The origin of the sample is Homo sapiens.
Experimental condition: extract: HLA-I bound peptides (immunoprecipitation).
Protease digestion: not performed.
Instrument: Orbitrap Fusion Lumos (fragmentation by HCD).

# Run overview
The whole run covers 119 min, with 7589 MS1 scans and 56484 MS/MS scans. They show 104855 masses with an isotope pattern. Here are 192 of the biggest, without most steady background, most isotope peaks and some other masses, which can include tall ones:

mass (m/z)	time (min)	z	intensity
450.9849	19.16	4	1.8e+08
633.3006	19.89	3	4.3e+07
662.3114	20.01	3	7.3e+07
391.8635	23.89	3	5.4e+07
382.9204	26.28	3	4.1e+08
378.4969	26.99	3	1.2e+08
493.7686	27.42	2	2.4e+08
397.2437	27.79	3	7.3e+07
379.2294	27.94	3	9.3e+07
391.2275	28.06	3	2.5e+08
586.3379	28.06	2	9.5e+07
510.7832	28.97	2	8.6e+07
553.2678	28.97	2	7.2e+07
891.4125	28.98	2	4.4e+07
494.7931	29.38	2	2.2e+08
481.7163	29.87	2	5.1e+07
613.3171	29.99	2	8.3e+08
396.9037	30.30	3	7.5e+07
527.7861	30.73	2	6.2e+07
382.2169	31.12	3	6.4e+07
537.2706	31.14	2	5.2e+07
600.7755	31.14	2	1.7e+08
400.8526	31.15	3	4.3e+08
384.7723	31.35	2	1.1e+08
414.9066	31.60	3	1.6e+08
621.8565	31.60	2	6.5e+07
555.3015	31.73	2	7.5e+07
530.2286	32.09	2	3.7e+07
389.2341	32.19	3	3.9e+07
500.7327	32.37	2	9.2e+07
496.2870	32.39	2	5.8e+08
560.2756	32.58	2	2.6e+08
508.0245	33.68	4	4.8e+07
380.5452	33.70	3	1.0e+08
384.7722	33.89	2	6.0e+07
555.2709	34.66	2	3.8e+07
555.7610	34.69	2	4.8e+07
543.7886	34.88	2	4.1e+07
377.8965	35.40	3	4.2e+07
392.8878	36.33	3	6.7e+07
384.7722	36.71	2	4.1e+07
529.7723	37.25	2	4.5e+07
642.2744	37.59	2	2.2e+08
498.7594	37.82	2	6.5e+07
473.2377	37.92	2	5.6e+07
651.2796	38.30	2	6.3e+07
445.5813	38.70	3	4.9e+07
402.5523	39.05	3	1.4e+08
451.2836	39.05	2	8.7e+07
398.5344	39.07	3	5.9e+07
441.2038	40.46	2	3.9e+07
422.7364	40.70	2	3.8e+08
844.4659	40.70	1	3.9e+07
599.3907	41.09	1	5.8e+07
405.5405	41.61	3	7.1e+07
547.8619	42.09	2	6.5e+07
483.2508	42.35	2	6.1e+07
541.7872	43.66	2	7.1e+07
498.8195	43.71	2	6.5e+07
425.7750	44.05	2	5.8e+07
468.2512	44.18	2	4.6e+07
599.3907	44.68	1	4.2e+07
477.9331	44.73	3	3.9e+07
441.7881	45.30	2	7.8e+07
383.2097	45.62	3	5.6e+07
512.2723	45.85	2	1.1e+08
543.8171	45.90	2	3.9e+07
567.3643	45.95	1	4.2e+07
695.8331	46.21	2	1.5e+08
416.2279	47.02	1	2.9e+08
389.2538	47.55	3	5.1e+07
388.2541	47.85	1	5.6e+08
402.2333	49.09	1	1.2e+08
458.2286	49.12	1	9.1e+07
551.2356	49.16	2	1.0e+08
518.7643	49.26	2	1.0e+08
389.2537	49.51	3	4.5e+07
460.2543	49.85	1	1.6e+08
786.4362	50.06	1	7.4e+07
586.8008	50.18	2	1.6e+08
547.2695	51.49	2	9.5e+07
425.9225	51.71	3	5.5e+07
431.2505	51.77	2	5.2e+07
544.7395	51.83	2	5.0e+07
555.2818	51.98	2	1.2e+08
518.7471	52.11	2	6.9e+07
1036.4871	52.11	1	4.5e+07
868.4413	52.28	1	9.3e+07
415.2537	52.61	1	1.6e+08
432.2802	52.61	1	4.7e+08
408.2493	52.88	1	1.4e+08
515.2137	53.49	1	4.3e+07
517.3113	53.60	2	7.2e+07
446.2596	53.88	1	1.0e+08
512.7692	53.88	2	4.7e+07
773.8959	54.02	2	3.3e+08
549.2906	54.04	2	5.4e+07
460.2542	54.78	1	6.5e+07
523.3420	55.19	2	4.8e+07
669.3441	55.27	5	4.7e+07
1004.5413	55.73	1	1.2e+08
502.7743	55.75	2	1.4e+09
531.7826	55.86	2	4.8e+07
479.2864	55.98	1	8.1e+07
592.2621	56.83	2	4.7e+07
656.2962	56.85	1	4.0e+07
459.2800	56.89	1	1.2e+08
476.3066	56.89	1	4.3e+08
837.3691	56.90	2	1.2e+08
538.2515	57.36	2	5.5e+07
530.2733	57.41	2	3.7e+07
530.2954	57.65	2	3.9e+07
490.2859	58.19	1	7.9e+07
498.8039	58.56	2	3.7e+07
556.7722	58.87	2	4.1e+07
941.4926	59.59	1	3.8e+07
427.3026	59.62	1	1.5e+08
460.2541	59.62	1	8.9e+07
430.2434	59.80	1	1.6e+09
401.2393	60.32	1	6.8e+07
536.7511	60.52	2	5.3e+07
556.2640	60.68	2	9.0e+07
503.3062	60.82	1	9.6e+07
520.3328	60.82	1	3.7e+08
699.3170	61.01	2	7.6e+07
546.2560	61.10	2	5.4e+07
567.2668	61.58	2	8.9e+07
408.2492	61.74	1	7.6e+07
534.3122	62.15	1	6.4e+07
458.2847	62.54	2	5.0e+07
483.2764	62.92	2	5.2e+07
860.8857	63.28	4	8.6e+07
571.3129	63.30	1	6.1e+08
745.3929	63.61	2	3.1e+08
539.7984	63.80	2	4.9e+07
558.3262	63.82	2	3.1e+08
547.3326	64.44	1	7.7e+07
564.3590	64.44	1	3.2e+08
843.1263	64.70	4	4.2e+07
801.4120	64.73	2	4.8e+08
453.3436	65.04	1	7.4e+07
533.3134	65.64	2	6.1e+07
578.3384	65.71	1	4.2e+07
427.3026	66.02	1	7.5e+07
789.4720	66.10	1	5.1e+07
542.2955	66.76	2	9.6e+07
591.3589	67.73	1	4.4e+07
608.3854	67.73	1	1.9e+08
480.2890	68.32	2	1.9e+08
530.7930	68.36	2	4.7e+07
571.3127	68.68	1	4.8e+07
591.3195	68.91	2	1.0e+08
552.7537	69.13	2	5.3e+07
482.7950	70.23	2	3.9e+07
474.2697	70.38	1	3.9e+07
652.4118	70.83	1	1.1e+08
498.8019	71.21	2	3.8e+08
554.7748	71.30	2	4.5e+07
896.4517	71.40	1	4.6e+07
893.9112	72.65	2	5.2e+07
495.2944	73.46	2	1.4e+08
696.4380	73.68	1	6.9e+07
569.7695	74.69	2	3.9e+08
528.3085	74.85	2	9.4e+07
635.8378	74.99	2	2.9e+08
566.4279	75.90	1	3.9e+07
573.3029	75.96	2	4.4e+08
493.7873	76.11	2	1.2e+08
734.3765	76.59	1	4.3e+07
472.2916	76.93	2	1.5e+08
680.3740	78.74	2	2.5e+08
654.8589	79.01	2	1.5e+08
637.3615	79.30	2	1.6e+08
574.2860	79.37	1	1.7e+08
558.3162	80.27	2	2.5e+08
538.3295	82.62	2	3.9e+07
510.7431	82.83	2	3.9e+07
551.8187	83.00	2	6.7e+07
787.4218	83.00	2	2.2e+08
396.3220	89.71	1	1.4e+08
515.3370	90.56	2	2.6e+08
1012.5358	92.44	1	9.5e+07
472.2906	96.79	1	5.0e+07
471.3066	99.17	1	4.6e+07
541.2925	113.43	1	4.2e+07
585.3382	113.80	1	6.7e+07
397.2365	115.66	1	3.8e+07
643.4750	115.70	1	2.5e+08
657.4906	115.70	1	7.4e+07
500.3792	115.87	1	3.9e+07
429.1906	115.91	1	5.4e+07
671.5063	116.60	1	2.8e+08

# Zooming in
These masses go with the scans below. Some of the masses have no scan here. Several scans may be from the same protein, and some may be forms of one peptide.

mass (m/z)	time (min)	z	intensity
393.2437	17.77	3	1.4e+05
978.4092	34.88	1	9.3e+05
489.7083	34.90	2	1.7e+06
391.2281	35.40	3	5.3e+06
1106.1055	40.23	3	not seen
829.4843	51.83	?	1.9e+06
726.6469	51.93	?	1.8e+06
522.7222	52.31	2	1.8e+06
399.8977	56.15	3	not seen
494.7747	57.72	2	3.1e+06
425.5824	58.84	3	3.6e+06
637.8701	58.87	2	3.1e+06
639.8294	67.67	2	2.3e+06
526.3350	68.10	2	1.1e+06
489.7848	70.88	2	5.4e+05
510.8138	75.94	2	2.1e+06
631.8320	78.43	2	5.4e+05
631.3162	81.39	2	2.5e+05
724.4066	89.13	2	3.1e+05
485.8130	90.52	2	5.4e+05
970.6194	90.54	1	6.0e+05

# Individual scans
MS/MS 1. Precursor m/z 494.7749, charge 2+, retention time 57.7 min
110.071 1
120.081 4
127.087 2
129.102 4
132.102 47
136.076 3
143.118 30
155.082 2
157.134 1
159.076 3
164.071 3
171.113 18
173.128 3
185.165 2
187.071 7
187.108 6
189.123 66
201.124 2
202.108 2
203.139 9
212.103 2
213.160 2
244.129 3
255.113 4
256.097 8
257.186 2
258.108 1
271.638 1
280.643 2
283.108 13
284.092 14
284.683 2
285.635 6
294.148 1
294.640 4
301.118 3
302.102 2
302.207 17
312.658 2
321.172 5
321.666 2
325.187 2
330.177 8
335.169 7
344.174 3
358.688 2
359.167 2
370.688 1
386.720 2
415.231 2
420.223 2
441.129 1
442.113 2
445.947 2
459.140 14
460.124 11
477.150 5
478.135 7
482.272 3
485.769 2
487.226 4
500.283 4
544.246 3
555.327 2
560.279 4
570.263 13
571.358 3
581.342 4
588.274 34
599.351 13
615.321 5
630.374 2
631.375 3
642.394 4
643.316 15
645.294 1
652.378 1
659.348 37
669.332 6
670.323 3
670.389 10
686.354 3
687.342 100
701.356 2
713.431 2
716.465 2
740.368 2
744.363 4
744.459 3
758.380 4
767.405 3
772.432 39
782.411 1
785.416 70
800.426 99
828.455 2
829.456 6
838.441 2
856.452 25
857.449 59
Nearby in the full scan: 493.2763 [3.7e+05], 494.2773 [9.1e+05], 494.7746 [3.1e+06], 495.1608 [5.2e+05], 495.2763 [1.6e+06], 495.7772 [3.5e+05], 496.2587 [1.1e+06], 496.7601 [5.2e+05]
Suggested sequence: SRDQTVLGL (0.99)
Source protein: Rabankyrin-5 (ANKFY1, Q9P2R3)
Fragment annotation: 132.102 is y1, 171.113 is y2-H2O, 173.128 is int TV-CO, 185.165 is int VL-CO, 189.123 is y2, 201.124 is int TV, 213.160 is int VL, 285.635 is b5-H2O++, 294.640 is b5++, 302.207 is y3, 335.169 is b6-H2O++, 344.174 is b6++, 359.167 is b3, 420.223 is b8-H2O++, 485.769 is precursor-H2O++, 487.226 is b4, 560.279 is a5, 570.263 is b5-H2O, 588.274 is b5, 659.348 is a6, 669.332 is b6-H2O, 687.342 is b6, 772.432 is a7, 782.411 is b7-H2O, 800.426 is b7, 829.456 is a8, 857.449 is b8

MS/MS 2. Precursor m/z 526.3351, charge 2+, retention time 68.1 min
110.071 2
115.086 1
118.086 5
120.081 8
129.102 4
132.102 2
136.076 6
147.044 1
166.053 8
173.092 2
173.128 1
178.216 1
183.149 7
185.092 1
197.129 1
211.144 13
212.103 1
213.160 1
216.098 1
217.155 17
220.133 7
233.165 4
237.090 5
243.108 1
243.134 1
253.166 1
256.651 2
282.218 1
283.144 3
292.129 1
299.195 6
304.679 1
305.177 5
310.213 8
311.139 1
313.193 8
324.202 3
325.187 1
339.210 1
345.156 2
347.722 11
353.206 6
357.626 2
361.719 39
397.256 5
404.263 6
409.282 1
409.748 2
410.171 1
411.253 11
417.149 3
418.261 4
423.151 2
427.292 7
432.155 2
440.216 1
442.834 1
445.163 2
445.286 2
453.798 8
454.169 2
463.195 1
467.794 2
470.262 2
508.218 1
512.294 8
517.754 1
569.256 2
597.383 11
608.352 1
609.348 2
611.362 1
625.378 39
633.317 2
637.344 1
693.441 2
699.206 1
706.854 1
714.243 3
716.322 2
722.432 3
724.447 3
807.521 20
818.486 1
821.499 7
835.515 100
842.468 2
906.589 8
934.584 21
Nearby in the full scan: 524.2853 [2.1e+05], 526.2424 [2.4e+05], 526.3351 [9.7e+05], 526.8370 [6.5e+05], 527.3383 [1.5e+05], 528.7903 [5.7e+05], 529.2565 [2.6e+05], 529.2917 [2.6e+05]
Suggested sequence: IRNQLPLVV (0.99)
Source protein: Rabankyrin-5 (ANKFY1, Q9P2R3)
Fragment annotation: 118.086 is y1, 183.149 is int LP-CO, 211.144 is int LP, 213.160 is int LV, 217.155 is y2, 243.108 is int NQ, 253.166 is b2-NH3, 256.651 is b4++, 304.679 is b5-NH3++, 310.213 is int PLV, 313.193 is b5++, 353.206 is b6-NH3++, 361.719 is b6++, 409.282 is y4-H2O, 409.748 is b7-NH3++, 418.261 is b7++, 427.292 is y4, 467.794 is b8++, 512.294 is b4, 597.383 is a5, 608.352 is b5-NH3, 625.378 is b5, 722.432 is b6, 807.521 is a7, 818.486 is b7-NH3, 835.515 is b7, 906.589 is a8, 934.584 is b8

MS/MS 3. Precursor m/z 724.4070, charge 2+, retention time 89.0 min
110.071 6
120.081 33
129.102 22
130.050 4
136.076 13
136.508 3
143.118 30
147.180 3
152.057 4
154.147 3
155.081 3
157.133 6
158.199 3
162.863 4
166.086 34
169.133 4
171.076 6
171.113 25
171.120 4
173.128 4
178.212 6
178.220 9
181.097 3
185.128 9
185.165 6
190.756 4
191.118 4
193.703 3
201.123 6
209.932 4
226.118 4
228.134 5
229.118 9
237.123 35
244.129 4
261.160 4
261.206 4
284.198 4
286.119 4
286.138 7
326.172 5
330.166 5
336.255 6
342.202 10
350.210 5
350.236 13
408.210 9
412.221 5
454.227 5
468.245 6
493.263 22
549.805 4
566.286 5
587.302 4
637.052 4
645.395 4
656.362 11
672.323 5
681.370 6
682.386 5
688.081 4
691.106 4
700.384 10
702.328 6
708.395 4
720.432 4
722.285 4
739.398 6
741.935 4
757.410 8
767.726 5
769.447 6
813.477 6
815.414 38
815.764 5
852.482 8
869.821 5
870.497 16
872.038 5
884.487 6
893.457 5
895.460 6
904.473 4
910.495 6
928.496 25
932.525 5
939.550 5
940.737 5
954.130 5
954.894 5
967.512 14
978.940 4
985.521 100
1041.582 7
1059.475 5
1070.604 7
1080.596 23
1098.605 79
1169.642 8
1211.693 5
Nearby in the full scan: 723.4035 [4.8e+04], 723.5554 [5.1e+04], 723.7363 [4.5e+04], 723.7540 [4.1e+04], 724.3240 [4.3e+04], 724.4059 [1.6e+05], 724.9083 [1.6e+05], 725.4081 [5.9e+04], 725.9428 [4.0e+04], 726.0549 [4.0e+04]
Suggested sequence: AVIDKETIDLLAF (0.99)
Source protein: Splicing regulator SDE2 (SDE2, Q6IQ49)
Fragment annotation: 120.081 is immonium F, 143.118 is a2, 157.133 is int LA-CO, 166.086 is y1, 171.113 is b2, 185.128 is int LA, 201.123 is int ID-CO, 229.118 is int ID, 237.123 is y2, 244.129 is int DK, 284.198 is b3, 330.166 is int TID, 342.202 is int IDL, 350.210 is y3, 493.263 is b9++, 549.805 is b10++, 656.362 is b6, 739.398 is b7-H2O, 757.410 is b7, 852.482 is b8-H2O, 870.497 is b8, 967.512 is b9-H2O, 985.521 is b9, 1070.604 is a10, 1080.596 is b10-H2O, 1098.605 is b10, 1211.693 is b11

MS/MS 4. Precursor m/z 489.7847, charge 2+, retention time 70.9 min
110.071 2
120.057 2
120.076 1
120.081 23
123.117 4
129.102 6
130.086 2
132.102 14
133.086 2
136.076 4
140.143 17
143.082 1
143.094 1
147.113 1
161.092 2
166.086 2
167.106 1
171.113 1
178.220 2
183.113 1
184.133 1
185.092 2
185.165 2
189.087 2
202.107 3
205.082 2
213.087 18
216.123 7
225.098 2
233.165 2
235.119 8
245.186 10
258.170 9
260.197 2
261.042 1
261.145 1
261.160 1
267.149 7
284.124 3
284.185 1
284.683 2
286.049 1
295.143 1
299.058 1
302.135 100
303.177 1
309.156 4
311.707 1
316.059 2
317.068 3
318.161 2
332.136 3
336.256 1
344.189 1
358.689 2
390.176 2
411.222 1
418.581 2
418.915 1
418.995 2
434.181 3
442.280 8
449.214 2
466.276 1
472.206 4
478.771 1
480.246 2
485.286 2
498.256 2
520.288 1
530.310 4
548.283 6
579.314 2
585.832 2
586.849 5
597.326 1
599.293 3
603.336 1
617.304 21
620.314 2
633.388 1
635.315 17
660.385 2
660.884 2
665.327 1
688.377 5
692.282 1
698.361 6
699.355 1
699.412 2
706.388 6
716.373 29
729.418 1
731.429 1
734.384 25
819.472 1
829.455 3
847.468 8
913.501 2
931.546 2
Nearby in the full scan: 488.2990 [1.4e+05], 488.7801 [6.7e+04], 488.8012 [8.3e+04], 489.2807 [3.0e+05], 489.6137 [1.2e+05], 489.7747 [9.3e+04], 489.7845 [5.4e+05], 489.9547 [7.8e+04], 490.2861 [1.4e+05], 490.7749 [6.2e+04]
Suggested sequence: HPDVVSVIL (0.99)
Source protein: Rabankyrin-5 (ANKFY1, Q9P2R3)
Fragment annotation: 110.071 is immonium H, 132.102 is y1, 235.119 is b2, 245.186 is y2, 309.156 is b6-H2O++, 318.161 is b6++, 332.136 is b3-H2O, 358.689 is b7-H2O++, 411.222 is int PDVV, 449.214 is b4, 498.256 is int PDVVS, 520.288 is a5, 548.283 is b5, 597.326 is int PDVVSV, 617.304 is b6-H2O, 635.315 is b6, 706.388 is a7, 716.373 is b7-H2O, 734.384 is b7, 819.472 is a8, 829.455 is b8-H2O, 847.468 is b8

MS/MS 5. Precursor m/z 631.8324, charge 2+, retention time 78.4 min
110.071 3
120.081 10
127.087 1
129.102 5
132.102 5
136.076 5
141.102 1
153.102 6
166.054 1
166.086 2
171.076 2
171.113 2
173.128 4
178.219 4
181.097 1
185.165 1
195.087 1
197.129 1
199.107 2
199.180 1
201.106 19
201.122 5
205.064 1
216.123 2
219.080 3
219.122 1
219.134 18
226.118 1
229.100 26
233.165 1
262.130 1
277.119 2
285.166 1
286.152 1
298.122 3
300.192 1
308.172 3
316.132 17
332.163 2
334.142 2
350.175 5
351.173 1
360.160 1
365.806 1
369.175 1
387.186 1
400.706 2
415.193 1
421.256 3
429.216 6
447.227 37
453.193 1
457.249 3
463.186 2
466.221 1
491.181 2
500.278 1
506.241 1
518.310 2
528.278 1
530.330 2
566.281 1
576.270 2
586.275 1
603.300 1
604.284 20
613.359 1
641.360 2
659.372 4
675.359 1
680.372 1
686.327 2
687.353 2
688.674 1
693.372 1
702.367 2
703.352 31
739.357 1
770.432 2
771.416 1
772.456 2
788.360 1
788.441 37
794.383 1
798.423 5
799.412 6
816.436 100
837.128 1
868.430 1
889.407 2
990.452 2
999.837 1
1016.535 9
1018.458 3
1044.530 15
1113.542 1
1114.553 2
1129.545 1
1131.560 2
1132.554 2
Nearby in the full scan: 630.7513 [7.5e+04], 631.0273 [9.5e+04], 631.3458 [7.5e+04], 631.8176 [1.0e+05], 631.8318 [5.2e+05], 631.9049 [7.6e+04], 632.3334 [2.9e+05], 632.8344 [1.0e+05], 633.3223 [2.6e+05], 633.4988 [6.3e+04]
Suggested sequence: QRFGDVIPMSL (0.99)
Source protein: Cytochrome P450 2A6 (CYP2A6, P11509) (or a close relative)
Fragment annotation: 120.081 is immonium F, 132.102 is y1, 201.106 is int PM-CO, 201.122 is y2-H2O, 219.080 is int MS, 219.134 is y2, 229.100 is int PM, 285.166 is b2, 298.122 is int PMS-H2O, 316.132 is int PMS, 332.163 is y3-H2O, 350.175 is y3, 429.216 is y4-H2O, 447.227 is y4, 457.249 is b8++, 566.281 is b10++, 586.275 is b5-H2O, 604.284 is b5, 675.359 is a6, 686.327 is b6-NH3, 703.352 is b6, 788.441 is a7, 798.423 is b7-H2O, 799.412 is b7-NH3, 816.436 is b7, 1016.535 is a9, 1044.530 is b9, 1113.542 is b10-H2O, 1114.553 is b10-H2O M+1, 1131.560 is b10, 1132.554 is b10 M+1

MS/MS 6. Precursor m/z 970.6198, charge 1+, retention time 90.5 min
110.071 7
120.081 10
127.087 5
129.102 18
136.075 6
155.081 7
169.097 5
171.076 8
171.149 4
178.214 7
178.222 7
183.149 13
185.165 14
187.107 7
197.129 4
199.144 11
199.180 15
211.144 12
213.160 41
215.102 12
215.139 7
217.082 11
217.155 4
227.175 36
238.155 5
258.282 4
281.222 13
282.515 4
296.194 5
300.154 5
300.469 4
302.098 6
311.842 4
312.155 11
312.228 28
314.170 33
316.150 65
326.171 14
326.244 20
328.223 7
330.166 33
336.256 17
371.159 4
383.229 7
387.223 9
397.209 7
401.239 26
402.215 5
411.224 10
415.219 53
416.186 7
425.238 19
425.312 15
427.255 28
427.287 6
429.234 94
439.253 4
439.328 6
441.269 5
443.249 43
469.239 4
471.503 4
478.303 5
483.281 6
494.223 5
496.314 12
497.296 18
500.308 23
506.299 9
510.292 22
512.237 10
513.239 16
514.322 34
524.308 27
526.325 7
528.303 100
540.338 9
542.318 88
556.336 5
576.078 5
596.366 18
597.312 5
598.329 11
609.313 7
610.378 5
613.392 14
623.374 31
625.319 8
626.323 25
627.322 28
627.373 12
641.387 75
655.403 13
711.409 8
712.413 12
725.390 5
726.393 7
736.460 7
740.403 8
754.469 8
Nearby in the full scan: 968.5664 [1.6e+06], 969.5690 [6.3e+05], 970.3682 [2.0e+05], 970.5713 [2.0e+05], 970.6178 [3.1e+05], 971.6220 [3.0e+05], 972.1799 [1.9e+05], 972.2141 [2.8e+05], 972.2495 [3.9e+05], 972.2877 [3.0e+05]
Suggested sequence: ILTDVVIVV (0.98)
Source protein: B-cell lymphoma 6 protein (BCL6, P41182)
Fragment annotation: 199.144 is y2-H2O, 199.180 is a2, 217.155 is y2, 227.175 is b2, 312.155 is int LTD-H2O, 312.228 is y3-H2O, 314.170 is int DVV, 316.150 is int TDV, 328.223 is b3, 330.166 is int LTD, 415.219 is int TDVV, 425.238 is b4-H2O, 427.255 is int DVVI, 429.234 is int LTDV, 443.249 is b4, 514.322 is a5, 524.308 is b5-H2O, 542.318 is b5, 613.392 is a6, 623.374 is b6-H2O, 641.387 is b6, 736.460 is b7-H2O, 754.469 is b7

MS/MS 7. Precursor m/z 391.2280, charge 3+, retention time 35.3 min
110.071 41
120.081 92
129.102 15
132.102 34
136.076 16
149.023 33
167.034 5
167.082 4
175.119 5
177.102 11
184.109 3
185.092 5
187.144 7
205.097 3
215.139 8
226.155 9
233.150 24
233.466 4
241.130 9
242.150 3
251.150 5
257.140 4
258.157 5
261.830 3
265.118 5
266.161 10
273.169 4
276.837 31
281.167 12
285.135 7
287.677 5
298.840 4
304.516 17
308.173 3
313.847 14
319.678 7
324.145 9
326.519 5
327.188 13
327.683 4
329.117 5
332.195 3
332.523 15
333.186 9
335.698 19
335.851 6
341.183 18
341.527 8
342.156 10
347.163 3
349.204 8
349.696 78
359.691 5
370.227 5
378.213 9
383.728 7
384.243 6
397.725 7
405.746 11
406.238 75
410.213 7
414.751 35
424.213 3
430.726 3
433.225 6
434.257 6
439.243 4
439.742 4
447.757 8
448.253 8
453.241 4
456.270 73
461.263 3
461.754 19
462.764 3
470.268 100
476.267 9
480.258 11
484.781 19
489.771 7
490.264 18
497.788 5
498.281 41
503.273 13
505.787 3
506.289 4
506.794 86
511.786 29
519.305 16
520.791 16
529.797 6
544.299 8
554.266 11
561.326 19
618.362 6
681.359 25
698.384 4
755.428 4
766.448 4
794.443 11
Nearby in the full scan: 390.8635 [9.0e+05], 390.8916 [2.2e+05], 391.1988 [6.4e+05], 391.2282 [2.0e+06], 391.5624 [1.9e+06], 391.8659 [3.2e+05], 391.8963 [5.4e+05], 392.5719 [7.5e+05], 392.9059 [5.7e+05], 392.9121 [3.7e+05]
Suggested sequence: TRFRHLQTL (0.99)
Source protein: B-cell lymphoma 6 protein (BCL6, P41182) (or a close relative)
Fragment annotation: 110.071 is immonium H, 120.081 is immonium F, 132.102 is y1, 215.139 is y2-H2O, 233.150 is y2, 241.130 is b2-NH3, 242.150 is int LQ, 251.150 is int HL, 258.157 is b2, 281.167 is b4++, 341.183 is b5-NH3++, 349.696 is b5++, 397.725 is b6-NH3++, 406.238 is b6++, 461.263 is b7-H2O++, 461.754 is b7-NH3++, 470.268 is b7++, 480.258 is int HLQT, 511.786 is b8-H2O++, 520.791 is b8++, 544.299 is b4-NH3, 561.326 is b4, 681.359 is b5-NH3, 698.384 is b5, 794.443 is b6-NH3

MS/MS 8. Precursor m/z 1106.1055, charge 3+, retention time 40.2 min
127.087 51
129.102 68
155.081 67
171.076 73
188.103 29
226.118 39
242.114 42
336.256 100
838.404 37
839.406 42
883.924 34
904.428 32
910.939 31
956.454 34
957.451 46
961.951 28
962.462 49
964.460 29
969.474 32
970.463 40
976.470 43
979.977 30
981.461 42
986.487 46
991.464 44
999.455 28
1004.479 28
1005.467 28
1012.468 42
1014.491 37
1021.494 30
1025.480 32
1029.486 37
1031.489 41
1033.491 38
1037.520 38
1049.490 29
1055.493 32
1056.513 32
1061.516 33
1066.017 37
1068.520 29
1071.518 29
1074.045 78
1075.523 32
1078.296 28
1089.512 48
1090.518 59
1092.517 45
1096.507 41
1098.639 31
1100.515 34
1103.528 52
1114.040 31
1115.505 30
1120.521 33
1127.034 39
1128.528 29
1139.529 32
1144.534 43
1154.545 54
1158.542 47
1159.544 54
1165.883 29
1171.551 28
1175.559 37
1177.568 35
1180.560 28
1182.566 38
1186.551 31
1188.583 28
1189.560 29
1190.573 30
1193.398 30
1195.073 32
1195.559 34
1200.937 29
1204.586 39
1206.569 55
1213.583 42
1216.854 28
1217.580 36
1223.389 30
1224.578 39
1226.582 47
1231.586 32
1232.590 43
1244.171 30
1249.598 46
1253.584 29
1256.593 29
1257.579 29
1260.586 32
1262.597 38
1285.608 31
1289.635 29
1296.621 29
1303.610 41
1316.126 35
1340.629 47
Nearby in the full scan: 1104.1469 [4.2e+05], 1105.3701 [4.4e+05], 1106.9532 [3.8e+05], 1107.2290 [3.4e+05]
Suggested sequence: not identified

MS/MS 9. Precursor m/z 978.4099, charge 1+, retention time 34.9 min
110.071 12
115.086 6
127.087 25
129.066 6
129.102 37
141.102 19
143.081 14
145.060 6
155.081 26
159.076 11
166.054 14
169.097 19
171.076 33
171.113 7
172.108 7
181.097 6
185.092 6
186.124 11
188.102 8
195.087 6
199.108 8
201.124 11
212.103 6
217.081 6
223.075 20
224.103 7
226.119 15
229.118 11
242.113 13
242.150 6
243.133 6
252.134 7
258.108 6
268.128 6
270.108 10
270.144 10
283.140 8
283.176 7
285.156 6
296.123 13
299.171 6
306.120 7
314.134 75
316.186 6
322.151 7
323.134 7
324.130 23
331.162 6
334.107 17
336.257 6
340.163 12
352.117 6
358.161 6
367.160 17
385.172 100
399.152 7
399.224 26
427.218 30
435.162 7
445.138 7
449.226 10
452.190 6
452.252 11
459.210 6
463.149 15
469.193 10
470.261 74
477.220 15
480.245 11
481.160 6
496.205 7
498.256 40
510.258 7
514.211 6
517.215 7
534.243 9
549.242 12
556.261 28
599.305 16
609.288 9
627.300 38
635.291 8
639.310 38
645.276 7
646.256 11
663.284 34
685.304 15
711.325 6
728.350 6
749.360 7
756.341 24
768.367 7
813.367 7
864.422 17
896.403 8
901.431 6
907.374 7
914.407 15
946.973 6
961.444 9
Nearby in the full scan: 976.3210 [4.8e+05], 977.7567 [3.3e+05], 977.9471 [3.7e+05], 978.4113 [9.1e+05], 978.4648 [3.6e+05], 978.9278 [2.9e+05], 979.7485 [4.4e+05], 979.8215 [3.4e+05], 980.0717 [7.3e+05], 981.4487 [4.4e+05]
Suggested sequence: APTDIEEGM[Oxidation] (0.99)
Source protein: 26S proteasome regulatory subunit 7 (PSMC2, P35998)
Fragment annotation: 141.102 is a2, 159.076 is y2-CH4SO, 166.054 is y1, 169.097 is b2, 223.075 is y2, 242.150 is a3, 270.144 is b3, 296.123 is int PTD-H2O, 314.134 is int PTD, 334.107 is y3-H2O, 352.117 is y3, 358.161 is int DIE, 367.160 is b4-H2O, 385.172 is b4, 427.218 is int PTDI, 459.210 is int TDIE, 463.149 is y4-H2O, 470.261 is a5, 480.245 is b5-H2O, 481.160 is y4, 498.256 is b5, 556.261 is int PTDIE, 599.305 is a6, 609.288 is b6-H2O, 627.300 is b6, 645.276 is y6-CH4SO, 685.304 is int PTDIEE, 728.350 is a7, 756.341 is b7, 813.367 is b8, 907.374 is y8, 914.407 is precursor-CH4SO

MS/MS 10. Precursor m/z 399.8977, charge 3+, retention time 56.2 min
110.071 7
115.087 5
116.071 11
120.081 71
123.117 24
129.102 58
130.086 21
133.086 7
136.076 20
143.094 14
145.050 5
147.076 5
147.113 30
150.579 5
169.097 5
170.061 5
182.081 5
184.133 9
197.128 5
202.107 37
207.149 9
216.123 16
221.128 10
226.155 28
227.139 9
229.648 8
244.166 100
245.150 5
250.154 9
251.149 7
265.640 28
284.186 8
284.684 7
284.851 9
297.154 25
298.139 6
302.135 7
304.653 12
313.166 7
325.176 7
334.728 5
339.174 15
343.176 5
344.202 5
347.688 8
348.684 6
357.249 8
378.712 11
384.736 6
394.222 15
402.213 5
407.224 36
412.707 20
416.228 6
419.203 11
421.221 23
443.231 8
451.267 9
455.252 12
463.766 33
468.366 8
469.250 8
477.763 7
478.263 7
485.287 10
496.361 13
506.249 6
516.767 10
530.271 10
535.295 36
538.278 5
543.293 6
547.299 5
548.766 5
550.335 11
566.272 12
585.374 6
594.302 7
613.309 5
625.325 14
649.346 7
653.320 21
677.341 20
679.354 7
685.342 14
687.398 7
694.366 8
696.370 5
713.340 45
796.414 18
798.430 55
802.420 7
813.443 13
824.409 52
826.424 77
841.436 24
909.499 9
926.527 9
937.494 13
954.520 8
Suggested sequence: KFRDFFLPK (0.99)
Source protein: Cytochrome P450 2A6 (CYP2A6, P11509) (or a close relative)
Fragment annotation: 120.081 is immonium F, 129.102 is y1-H2O, 130.086 is y1-NH3, 147.113 is y1, 226.155 is y2-H2O, 227.139 is y2-NH3, 244.166 is y2, 265.640 is b4-NH3++, 339.174 is b5-NH3++, 347.688 is b5++, 357.249 is y3, 394.222 is precursor-NH3+++, 412.707 is b6-NH3++, 419.203 is int FRD, 421.221 is b6++, 469.250 is b7-NH3++, 477.763 is b7++, 478.263 is b7++ M+1, 530.271 is b4-NH3, 535.295 is y8++, 547.299 is b4, 566.272 is int FRDF, 677.341 is b5-NH3, 694.366 is b5, 813.443 is a6, 824.409 is b6-NH3, 841.436 is b6, 926.527 is a7, 937.494 is b7-NH3, 954.520 is b7

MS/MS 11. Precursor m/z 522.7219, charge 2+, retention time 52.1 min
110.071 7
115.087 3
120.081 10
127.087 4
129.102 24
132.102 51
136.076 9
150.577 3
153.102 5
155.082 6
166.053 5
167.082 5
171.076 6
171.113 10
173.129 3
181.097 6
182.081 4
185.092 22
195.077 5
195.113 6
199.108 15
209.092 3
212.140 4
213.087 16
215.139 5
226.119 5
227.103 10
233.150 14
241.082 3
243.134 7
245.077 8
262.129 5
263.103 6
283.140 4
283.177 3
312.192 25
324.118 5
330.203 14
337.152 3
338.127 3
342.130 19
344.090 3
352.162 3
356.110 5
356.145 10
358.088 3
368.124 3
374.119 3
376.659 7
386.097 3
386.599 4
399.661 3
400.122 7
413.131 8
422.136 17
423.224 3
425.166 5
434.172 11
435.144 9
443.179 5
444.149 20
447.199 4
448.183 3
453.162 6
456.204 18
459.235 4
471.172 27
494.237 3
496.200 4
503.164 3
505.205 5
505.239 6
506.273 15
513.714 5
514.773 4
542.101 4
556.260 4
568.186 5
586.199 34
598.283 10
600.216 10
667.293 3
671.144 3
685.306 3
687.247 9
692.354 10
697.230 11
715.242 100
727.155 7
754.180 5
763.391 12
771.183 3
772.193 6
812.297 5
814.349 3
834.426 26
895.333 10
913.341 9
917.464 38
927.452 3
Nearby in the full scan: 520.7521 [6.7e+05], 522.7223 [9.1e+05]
Suggested sequence: DPEEDEPTL (0.99)
Source protein: Serine/threonine-protein phosphatase 2A 56 kDa regulatory subunit alpha isoform (PPP2R5A, Q15172) (or a close relative)
Fragment annotation: 132.102 is y1, 171.113 is int PT-CO, 181.097 is int PT-H2O, 185.092 is a2, 195.077 is b2-H2O, 199.108 is int PT, 209.092 is int PE-H2O, 213.087 is b2, 215.139 is y2-H2O, 227.103 is int PE, 233.150 is y2, 245.077 is int ED, 312.192 is y3-H2O, 324.118 is b3-H2O, 330.203 is y3, 342.130 is b3, 356.110 is int EED-H2O, 356.145 is int PEE, 374.119 is int EED, 443.179 is a4, 453.162 is b4-H2O, 471.172 is b4, 503.164 is int EEDE, 513.714 is precursor-H2O++, 556.260 is y5-H2O, 568.186 is b5-H2O, 586.199 is b5, 600.216 is int PEEDE, 685.306 is y6-H2O, 687.247 is a6, 697.230 is b6-H2O, 715.242 is b6, 812.297 is b7, 814.349 is y7-H2O, 895.333 is b8-H2O, 913.341 is b8

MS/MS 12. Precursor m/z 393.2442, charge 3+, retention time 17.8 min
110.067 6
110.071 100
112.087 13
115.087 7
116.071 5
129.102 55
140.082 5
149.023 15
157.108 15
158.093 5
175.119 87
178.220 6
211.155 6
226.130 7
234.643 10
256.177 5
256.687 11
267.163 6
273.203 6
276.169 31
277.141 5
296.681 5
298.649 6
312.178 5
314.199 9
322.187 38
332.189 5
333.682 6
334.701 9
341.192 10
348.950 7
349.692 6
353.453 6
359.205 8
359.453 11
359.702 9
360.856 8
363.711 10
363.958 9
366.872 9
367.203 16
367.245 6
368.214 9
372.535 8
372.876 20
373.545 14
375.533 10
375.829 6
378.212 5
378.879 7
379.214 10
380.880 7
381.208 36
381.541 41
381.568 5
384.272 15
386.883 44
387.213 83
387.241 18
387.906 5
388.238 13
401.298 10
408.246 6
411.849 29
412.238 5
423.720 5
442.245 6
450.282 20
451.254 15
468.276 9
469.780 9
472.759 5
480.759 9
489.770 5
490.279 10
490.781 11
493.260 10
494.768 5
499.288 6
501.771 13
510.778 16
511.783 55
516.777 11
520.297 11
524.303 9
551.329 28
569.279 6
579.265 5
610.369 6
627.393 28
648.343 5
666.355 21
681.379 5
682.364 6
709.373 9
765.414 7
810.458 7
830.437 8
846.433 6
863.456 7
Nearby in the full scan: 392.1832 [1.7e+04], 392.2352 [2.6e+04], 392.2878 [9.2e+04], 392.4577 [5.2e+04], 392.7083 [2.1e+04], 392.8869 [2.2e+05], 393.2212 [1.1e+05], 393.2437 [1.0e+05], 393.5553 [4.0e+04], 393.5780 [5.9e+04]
Suggested sequence: RVKKDTKFR (0.99)
Source protein: Cytochrome P450 2A6 (CYP2A6, P11509) (or a close relative)
Fragment annotation: 112.087 is immonium R-NH3, 157.108 is y1-H2O, 158.093 is y1-NH3, 175.119 is y1, 256.177 is b2, 256.687 is b4++, 267.163 is y4-H2O++, 276.169 is y4++, 314.199 is b5++, 322.187 is y2, 333.682 is y5++, 367.245 is b3-NH3, 384.272 is b3, 387.241 is precursor-H2O+++, 450.282 is y3, 551.329 is y4, 610.369 is b5-NH3, 627.393 is b5, 648.343 is y5-H2O, 666.355 is y5

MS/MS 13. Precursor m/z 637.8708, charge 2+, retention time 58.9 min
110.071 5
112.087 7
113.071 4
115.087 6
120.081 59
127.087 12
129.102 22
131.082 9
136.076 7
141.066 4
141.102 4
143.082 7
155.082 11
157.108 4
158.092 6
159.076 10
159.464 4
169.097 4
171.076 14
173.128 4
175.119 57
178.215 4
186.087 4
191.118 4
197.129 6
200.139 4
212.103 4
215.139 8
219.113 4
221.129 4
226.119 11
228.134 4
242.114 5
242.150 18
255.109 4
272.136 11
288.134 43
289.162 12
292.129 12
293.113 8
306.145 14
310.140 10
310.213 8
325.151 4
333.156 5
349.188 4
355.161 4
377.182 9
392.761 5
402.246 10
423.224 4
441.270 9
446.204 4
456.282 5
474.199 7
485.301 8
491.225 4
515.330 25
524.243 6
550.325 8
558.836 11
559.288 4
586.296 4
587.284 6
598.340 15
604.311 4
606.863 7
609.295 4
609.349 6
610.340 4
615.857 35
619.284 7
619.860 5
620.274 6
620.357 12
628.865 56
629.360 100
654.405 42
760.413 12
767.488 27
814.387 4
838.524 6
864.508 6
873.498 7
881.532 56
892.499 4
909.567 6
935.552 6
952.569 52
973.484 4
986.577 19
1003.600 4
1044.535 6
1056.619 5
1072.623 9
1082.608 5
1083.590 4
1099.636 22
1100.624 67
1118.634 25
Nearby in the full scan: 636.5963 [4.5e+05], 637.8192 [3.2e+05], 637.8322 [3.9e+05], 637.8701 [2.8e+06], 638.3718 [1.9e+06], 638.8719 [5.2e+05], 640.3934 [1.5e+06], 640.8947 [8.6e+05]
Suggested sequence: GTFANIRLLNR (0.99)
Source protein: Cytoplasmic aconitate hydratase (ACO1, P21399)
Fragment annotation: 112.087 is immonium R-NH3, 120.081 is immonium F, 131.082 is a2, 141.066 is b2-H2O, 157.108 is y1-H2O, 158.092 is y1-NH3, 159.076 is b2, 175.119 is y1, 186.087 is int AN, 191.118 is int FA-CO, 200.139 is int NI-CO, 219.113 is int FA, 228.134 is int NI, 272.136 is y2-NH3, 288.134 is b3-H2O, 289.162 is y2, 306.145 is b3, 333.156 is int FAN, 349.188 is a4, 377.182 is b4, 392.761 is y6++, 402.246 is y3, 441.270 is y7-NH3++, 474.199 is b5-NH3, 485.301 is y8++, 491.225 is b5, 515.330 is y4, 550.325 is y9-NH3++, 558.836 is y9++, 586.296 is b6-H2O, 587.284 is b6-NH3, 604.311 is b6, 628.865 is precursor-H2O++, 629.360 is precursor-NH3++, 654.405 is y5-NH3, 760.413 is b7, 767.488 is y6-NH3, 873.498 is b8, 881.532 is y7-NH3, 952.569 is y8-NH3, 986.577 is b9, 1072.623 is a10, 1082.608 is b10-H2O, 1083.590 is b10-NH3, 1099.636 is y9-NH3, 1100.624 is b10

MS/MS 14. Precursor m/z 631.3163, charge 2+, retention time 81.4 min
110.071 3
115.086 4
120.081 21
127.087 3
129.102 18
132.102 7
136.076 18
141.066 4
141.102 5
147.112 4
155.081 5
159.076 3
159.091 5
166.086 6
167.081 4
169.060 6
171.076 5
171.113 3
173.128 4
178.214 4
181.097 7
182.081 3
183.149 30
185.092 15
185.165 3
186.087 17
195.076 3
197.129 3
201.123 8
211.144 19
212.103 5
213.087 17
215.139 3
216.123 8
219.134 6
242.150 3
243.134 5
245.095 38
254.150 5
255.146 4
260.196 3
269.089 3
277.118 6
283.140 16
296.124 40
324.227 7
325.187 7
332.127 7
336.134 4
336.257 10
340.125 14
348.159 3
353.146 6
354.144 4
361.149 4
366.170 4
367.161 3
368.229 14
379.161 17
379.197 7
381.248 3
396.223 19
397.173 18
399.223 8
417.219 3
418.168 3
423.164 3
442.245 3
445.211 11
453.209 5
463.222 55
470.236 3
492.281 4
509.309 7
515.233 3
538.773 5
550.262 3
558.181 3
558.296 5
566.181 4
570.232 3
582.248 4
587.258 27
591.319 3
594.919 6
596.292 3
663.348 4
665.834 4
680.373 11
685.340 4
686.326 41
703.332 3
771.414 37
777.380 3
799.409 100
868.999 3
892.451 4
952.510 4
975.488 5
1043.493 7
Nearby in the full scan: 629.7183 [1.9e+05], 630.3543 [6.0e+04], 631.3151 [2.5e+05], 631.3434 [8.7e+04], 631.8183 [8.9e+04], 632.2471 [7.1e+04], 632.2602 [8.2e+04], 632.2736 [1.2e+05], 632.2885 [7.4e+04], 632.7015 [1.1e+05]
Compared with scan 5, the neutral mass is about 1.03 Da lighter. Recurring here: scan 5's y1 and y2. Moved by the same mass: that scan's b9 to 1043.493.
Suggested sequence: [Gln->pyro-Glu]-QRFGDVIPM[Oxidation]SL (0.99)
Source protein: Cytochrome P450 2A6 (CYP2A6, P11509) (or a close relative)
Fragment annotation: 120.081 is immonium F, 132.102 is y1, 201.123 is y2-H2O, 219.134 is y2, 332.127 is int PM[Oxidation]S, 348.159 is y3-H2O, 366.170 is y3, 399.223 is y4-CH4SO, 445.211 is y4-H2O, 463.222 is y4, 558.296 is y5-H2O, 570.232 is b5-NH3, 587.258 is b5, 686.326 is b6, 771.414 is a7, 799.409 is b7, 1043.493 is b9

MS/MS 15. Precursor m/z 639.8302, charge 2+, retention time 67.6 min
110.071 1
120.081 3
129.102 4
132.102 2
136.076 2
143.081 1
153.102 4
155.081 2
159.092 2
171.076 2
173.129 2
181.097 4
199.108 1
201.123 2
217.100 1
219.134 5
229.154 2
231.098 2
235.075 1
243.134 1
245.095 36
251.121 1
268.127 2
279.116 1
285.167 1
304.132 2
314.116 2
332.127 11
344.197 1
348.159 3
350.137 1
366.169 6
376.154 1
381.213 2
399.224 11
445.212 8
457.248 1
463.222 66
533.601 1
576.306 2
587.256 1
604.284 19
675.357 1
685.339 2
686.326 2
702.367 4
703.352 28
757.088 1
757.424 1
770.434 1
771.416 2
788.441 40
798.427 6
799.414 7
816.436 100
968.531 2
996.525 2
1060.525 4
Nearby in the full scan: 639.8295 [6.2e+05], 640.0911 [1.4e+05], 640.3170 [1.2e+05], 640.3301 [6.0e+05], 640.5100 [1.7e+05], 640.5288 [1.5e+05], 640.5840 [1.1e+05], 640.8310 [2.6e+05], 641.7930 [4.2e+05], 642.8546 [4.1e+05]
Against scan 5, the neutral mass is about 16.00 Da heavier. Recurring here: that scan's b2, b5, b6, b7, b8++, y1 and y2. Moved by the same mass: that scan's b9 to 1060.525, y3 to 366.169, y4 to 463.222.
Suggested sequence: QRFGDVIPM[Oxidation]SL (0.99)
Source protein: Cytochrome P450 2A6 (CYP2A6, P11509) (or a close relative)
Fragment annotation: 120.081 is immonium F, 132.102 is y1, 201.123 is y2-H2O, 217.100 is int PM[Oxidation]-CO, 219.134 is y2, 235.075 is int M[Oxidation]S, 245.095 is int PM[Oxidation], 285.167 is b2, 314.116 is int PM[Oxidation]S-H2O, 332.127 is int PM[Oxidation]S, 348.159 is y3-H2O, 366.169 is y3, 399.224 is y4-CH4SO, 445.212 is y4-H2O, 457.248 is b8++, 463.222 is y4, 576.306 is y5, 587.256 is b5-NH3, 604.284 is b5, 675.357 is a6, 685.339 is b6-H2O, 686.326 is b6-NH3, 703.352 is b6, 788.441 is a7, 798.427 is b7-H2O, 799.414 is b7-NH3, 816.436 is b7, 996.525 is b9-CH4SO, 1060.525 is b9

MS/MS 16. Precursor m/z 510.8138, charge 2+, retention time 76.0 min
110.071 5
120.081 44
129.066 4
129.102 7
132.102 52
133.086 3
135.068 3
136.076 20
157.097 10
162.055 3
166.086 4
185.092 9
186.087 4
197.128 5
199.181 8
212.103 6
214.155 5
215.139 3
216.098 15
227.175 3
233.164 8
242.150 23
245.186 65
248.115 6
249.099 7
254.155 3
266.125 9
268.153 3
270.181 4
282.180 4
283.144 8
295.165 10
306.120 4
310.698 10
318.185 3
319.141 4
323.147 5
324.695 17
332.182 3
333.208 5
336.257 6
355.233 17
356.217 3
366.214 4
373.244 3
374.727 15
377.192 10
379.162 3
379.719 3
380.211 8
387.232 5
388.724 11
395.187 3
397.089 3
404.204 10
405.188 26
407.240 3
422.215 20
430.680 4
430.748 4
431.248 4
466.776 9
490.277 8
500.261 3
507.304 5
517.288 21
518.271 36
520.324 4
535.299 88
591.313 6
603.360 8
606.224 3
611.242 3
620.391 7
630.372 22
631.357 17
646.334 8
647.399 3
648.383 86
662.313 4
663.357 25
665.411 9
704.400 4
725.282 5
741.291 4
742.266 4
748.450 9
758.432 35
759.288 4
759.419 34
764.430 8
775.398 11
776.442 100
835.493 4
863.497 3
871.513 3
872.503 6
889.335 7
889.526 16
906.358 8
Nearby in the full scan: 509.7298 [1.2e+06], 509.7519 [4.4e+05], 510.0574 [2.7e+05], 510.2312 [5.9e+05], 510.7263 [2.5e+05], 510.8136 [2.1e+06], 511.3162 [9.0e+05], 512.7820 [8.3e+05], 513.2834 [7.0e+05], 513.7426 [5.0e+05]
Suggested sequence: QHGVIIQLL (0.99)
Source protein: Rabankyrin-5 (ANKFY1, Q9P2R3)
Fragment annotation: 110.071 is immonium H, 129.102 is int GV-CO, 132.102 is y1, 157.097 is int GV, 214.155 is int IQ-CO, 227.175 is y2-H2O, 242.150 is int IQ, 245.186 is y2, 248.115 is b2-H2O, 249.099 is b2-NH3, 266.125 is b2, 268.153 is b5++, 270.181 is int GVI, 306.120 is b3-NH3, 323.147 is b3, 324.695 is b6++, 355.233 is y3-H2O, 356.217 is y3-NH3, 373.244 is y3, 379.719 is b7-H2O++, 380.211 is b7-NH3++, 388.724 is b7++, 404.204 is b4-H2O, 405.188 is b4-NH3, 407.240 is int HGVI, 422.215 is b4, 507.304 is a5, 517.288 is b5-H2O, 518.271 is b5-NH3, 535.299 is b5, 620.391 is a6, 630.372 is b6-H2O, 631.357 is b6-NH3, 648.383 is b6, 748.450 is a7, 758.432 is b7-H2O, 759.419 is b7-NH3, 776.442 is b7, 871.513 is b8-H2O, 872.503 is b8-NH3, 889.526 is b8

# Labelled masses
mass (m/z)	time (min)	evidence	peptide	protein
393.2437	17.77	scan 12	RVKKDTKFR	CYP2A6 (or a close relative)
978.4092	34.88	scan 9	APTDIEEGM[Oxidation]	PSMC2
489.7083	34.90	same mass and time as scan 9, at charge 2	APTDIEEGM[Oxidation]	PSMC2
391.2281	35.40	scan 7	TRFRHLQTL	BCL6 (or a close relative)
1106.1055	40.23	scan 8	unknown	-
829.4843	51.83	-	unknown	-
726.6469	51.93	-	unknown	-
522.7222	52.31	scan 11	DPEEDEPTL	PPP2R5A (or a close relative)
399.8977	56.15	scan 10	KFRDFFLPK	CYP2A6 (or a close relative)
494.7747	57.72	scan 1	SRDQTVLGL	ANKFY1
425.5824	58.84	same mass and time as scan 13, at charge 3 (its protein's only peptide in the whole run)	GTFANIRLLNR	ACO1 (rests on one peptide)
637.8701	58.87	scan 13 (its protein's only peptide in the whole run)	GTFANIRLLNR	ACO1 (rests on one peptide)
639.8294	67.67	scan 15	QRFGDVIPM[Oxidation]SL	CYP2A6 (or a close relative)
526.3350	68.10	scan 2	IRNQLPLVV	ANKFY1
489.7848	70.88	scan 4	HPDVVSVIL	ANKFY1
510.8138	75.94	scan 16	QHGVIIQLL	ANKFY1
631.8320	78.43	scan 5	QRFGDVIPMSL	CYP2A6 (or a close relative)
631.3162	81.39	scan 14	[Gln->pyro-Glu]-QRFGDVIPM[Oxidation]SL	CYP2A6 (or a close relative)
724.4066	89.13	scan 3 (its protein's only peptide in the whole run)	AVIDKETIDLLAF	SDE2 (rests on one peptide)
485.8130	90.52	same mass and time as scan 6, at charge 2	ILTDVVIVV	BCL6
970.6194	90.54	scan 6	ILTDVVIVV	BCL6

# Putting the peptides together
- Scans 1, 2, 4 and 16: 4 peptides of Rabankyrin-5 (ANKFY1, Q9P2R3). These scans cover residues 555-563, 587-595, 663-671 and 814-822 of its 1169 residues.
- Scans 5, 10, 12, 14 and 15: 3 peptides of Cytochrome P450 2A6 (CYP2A6, P11509). These scans cover residues 360-370 and 373-387 of its 494 residues. Each could also come from a close relative.
- Scans 6 and 7: 2 peptides of B-cell lymphoma 6 protein (BCL6, P41182). These scans cover residues 30-38 and 637-645 of its 706 residues. 1 of the peptides could also come from a close relative.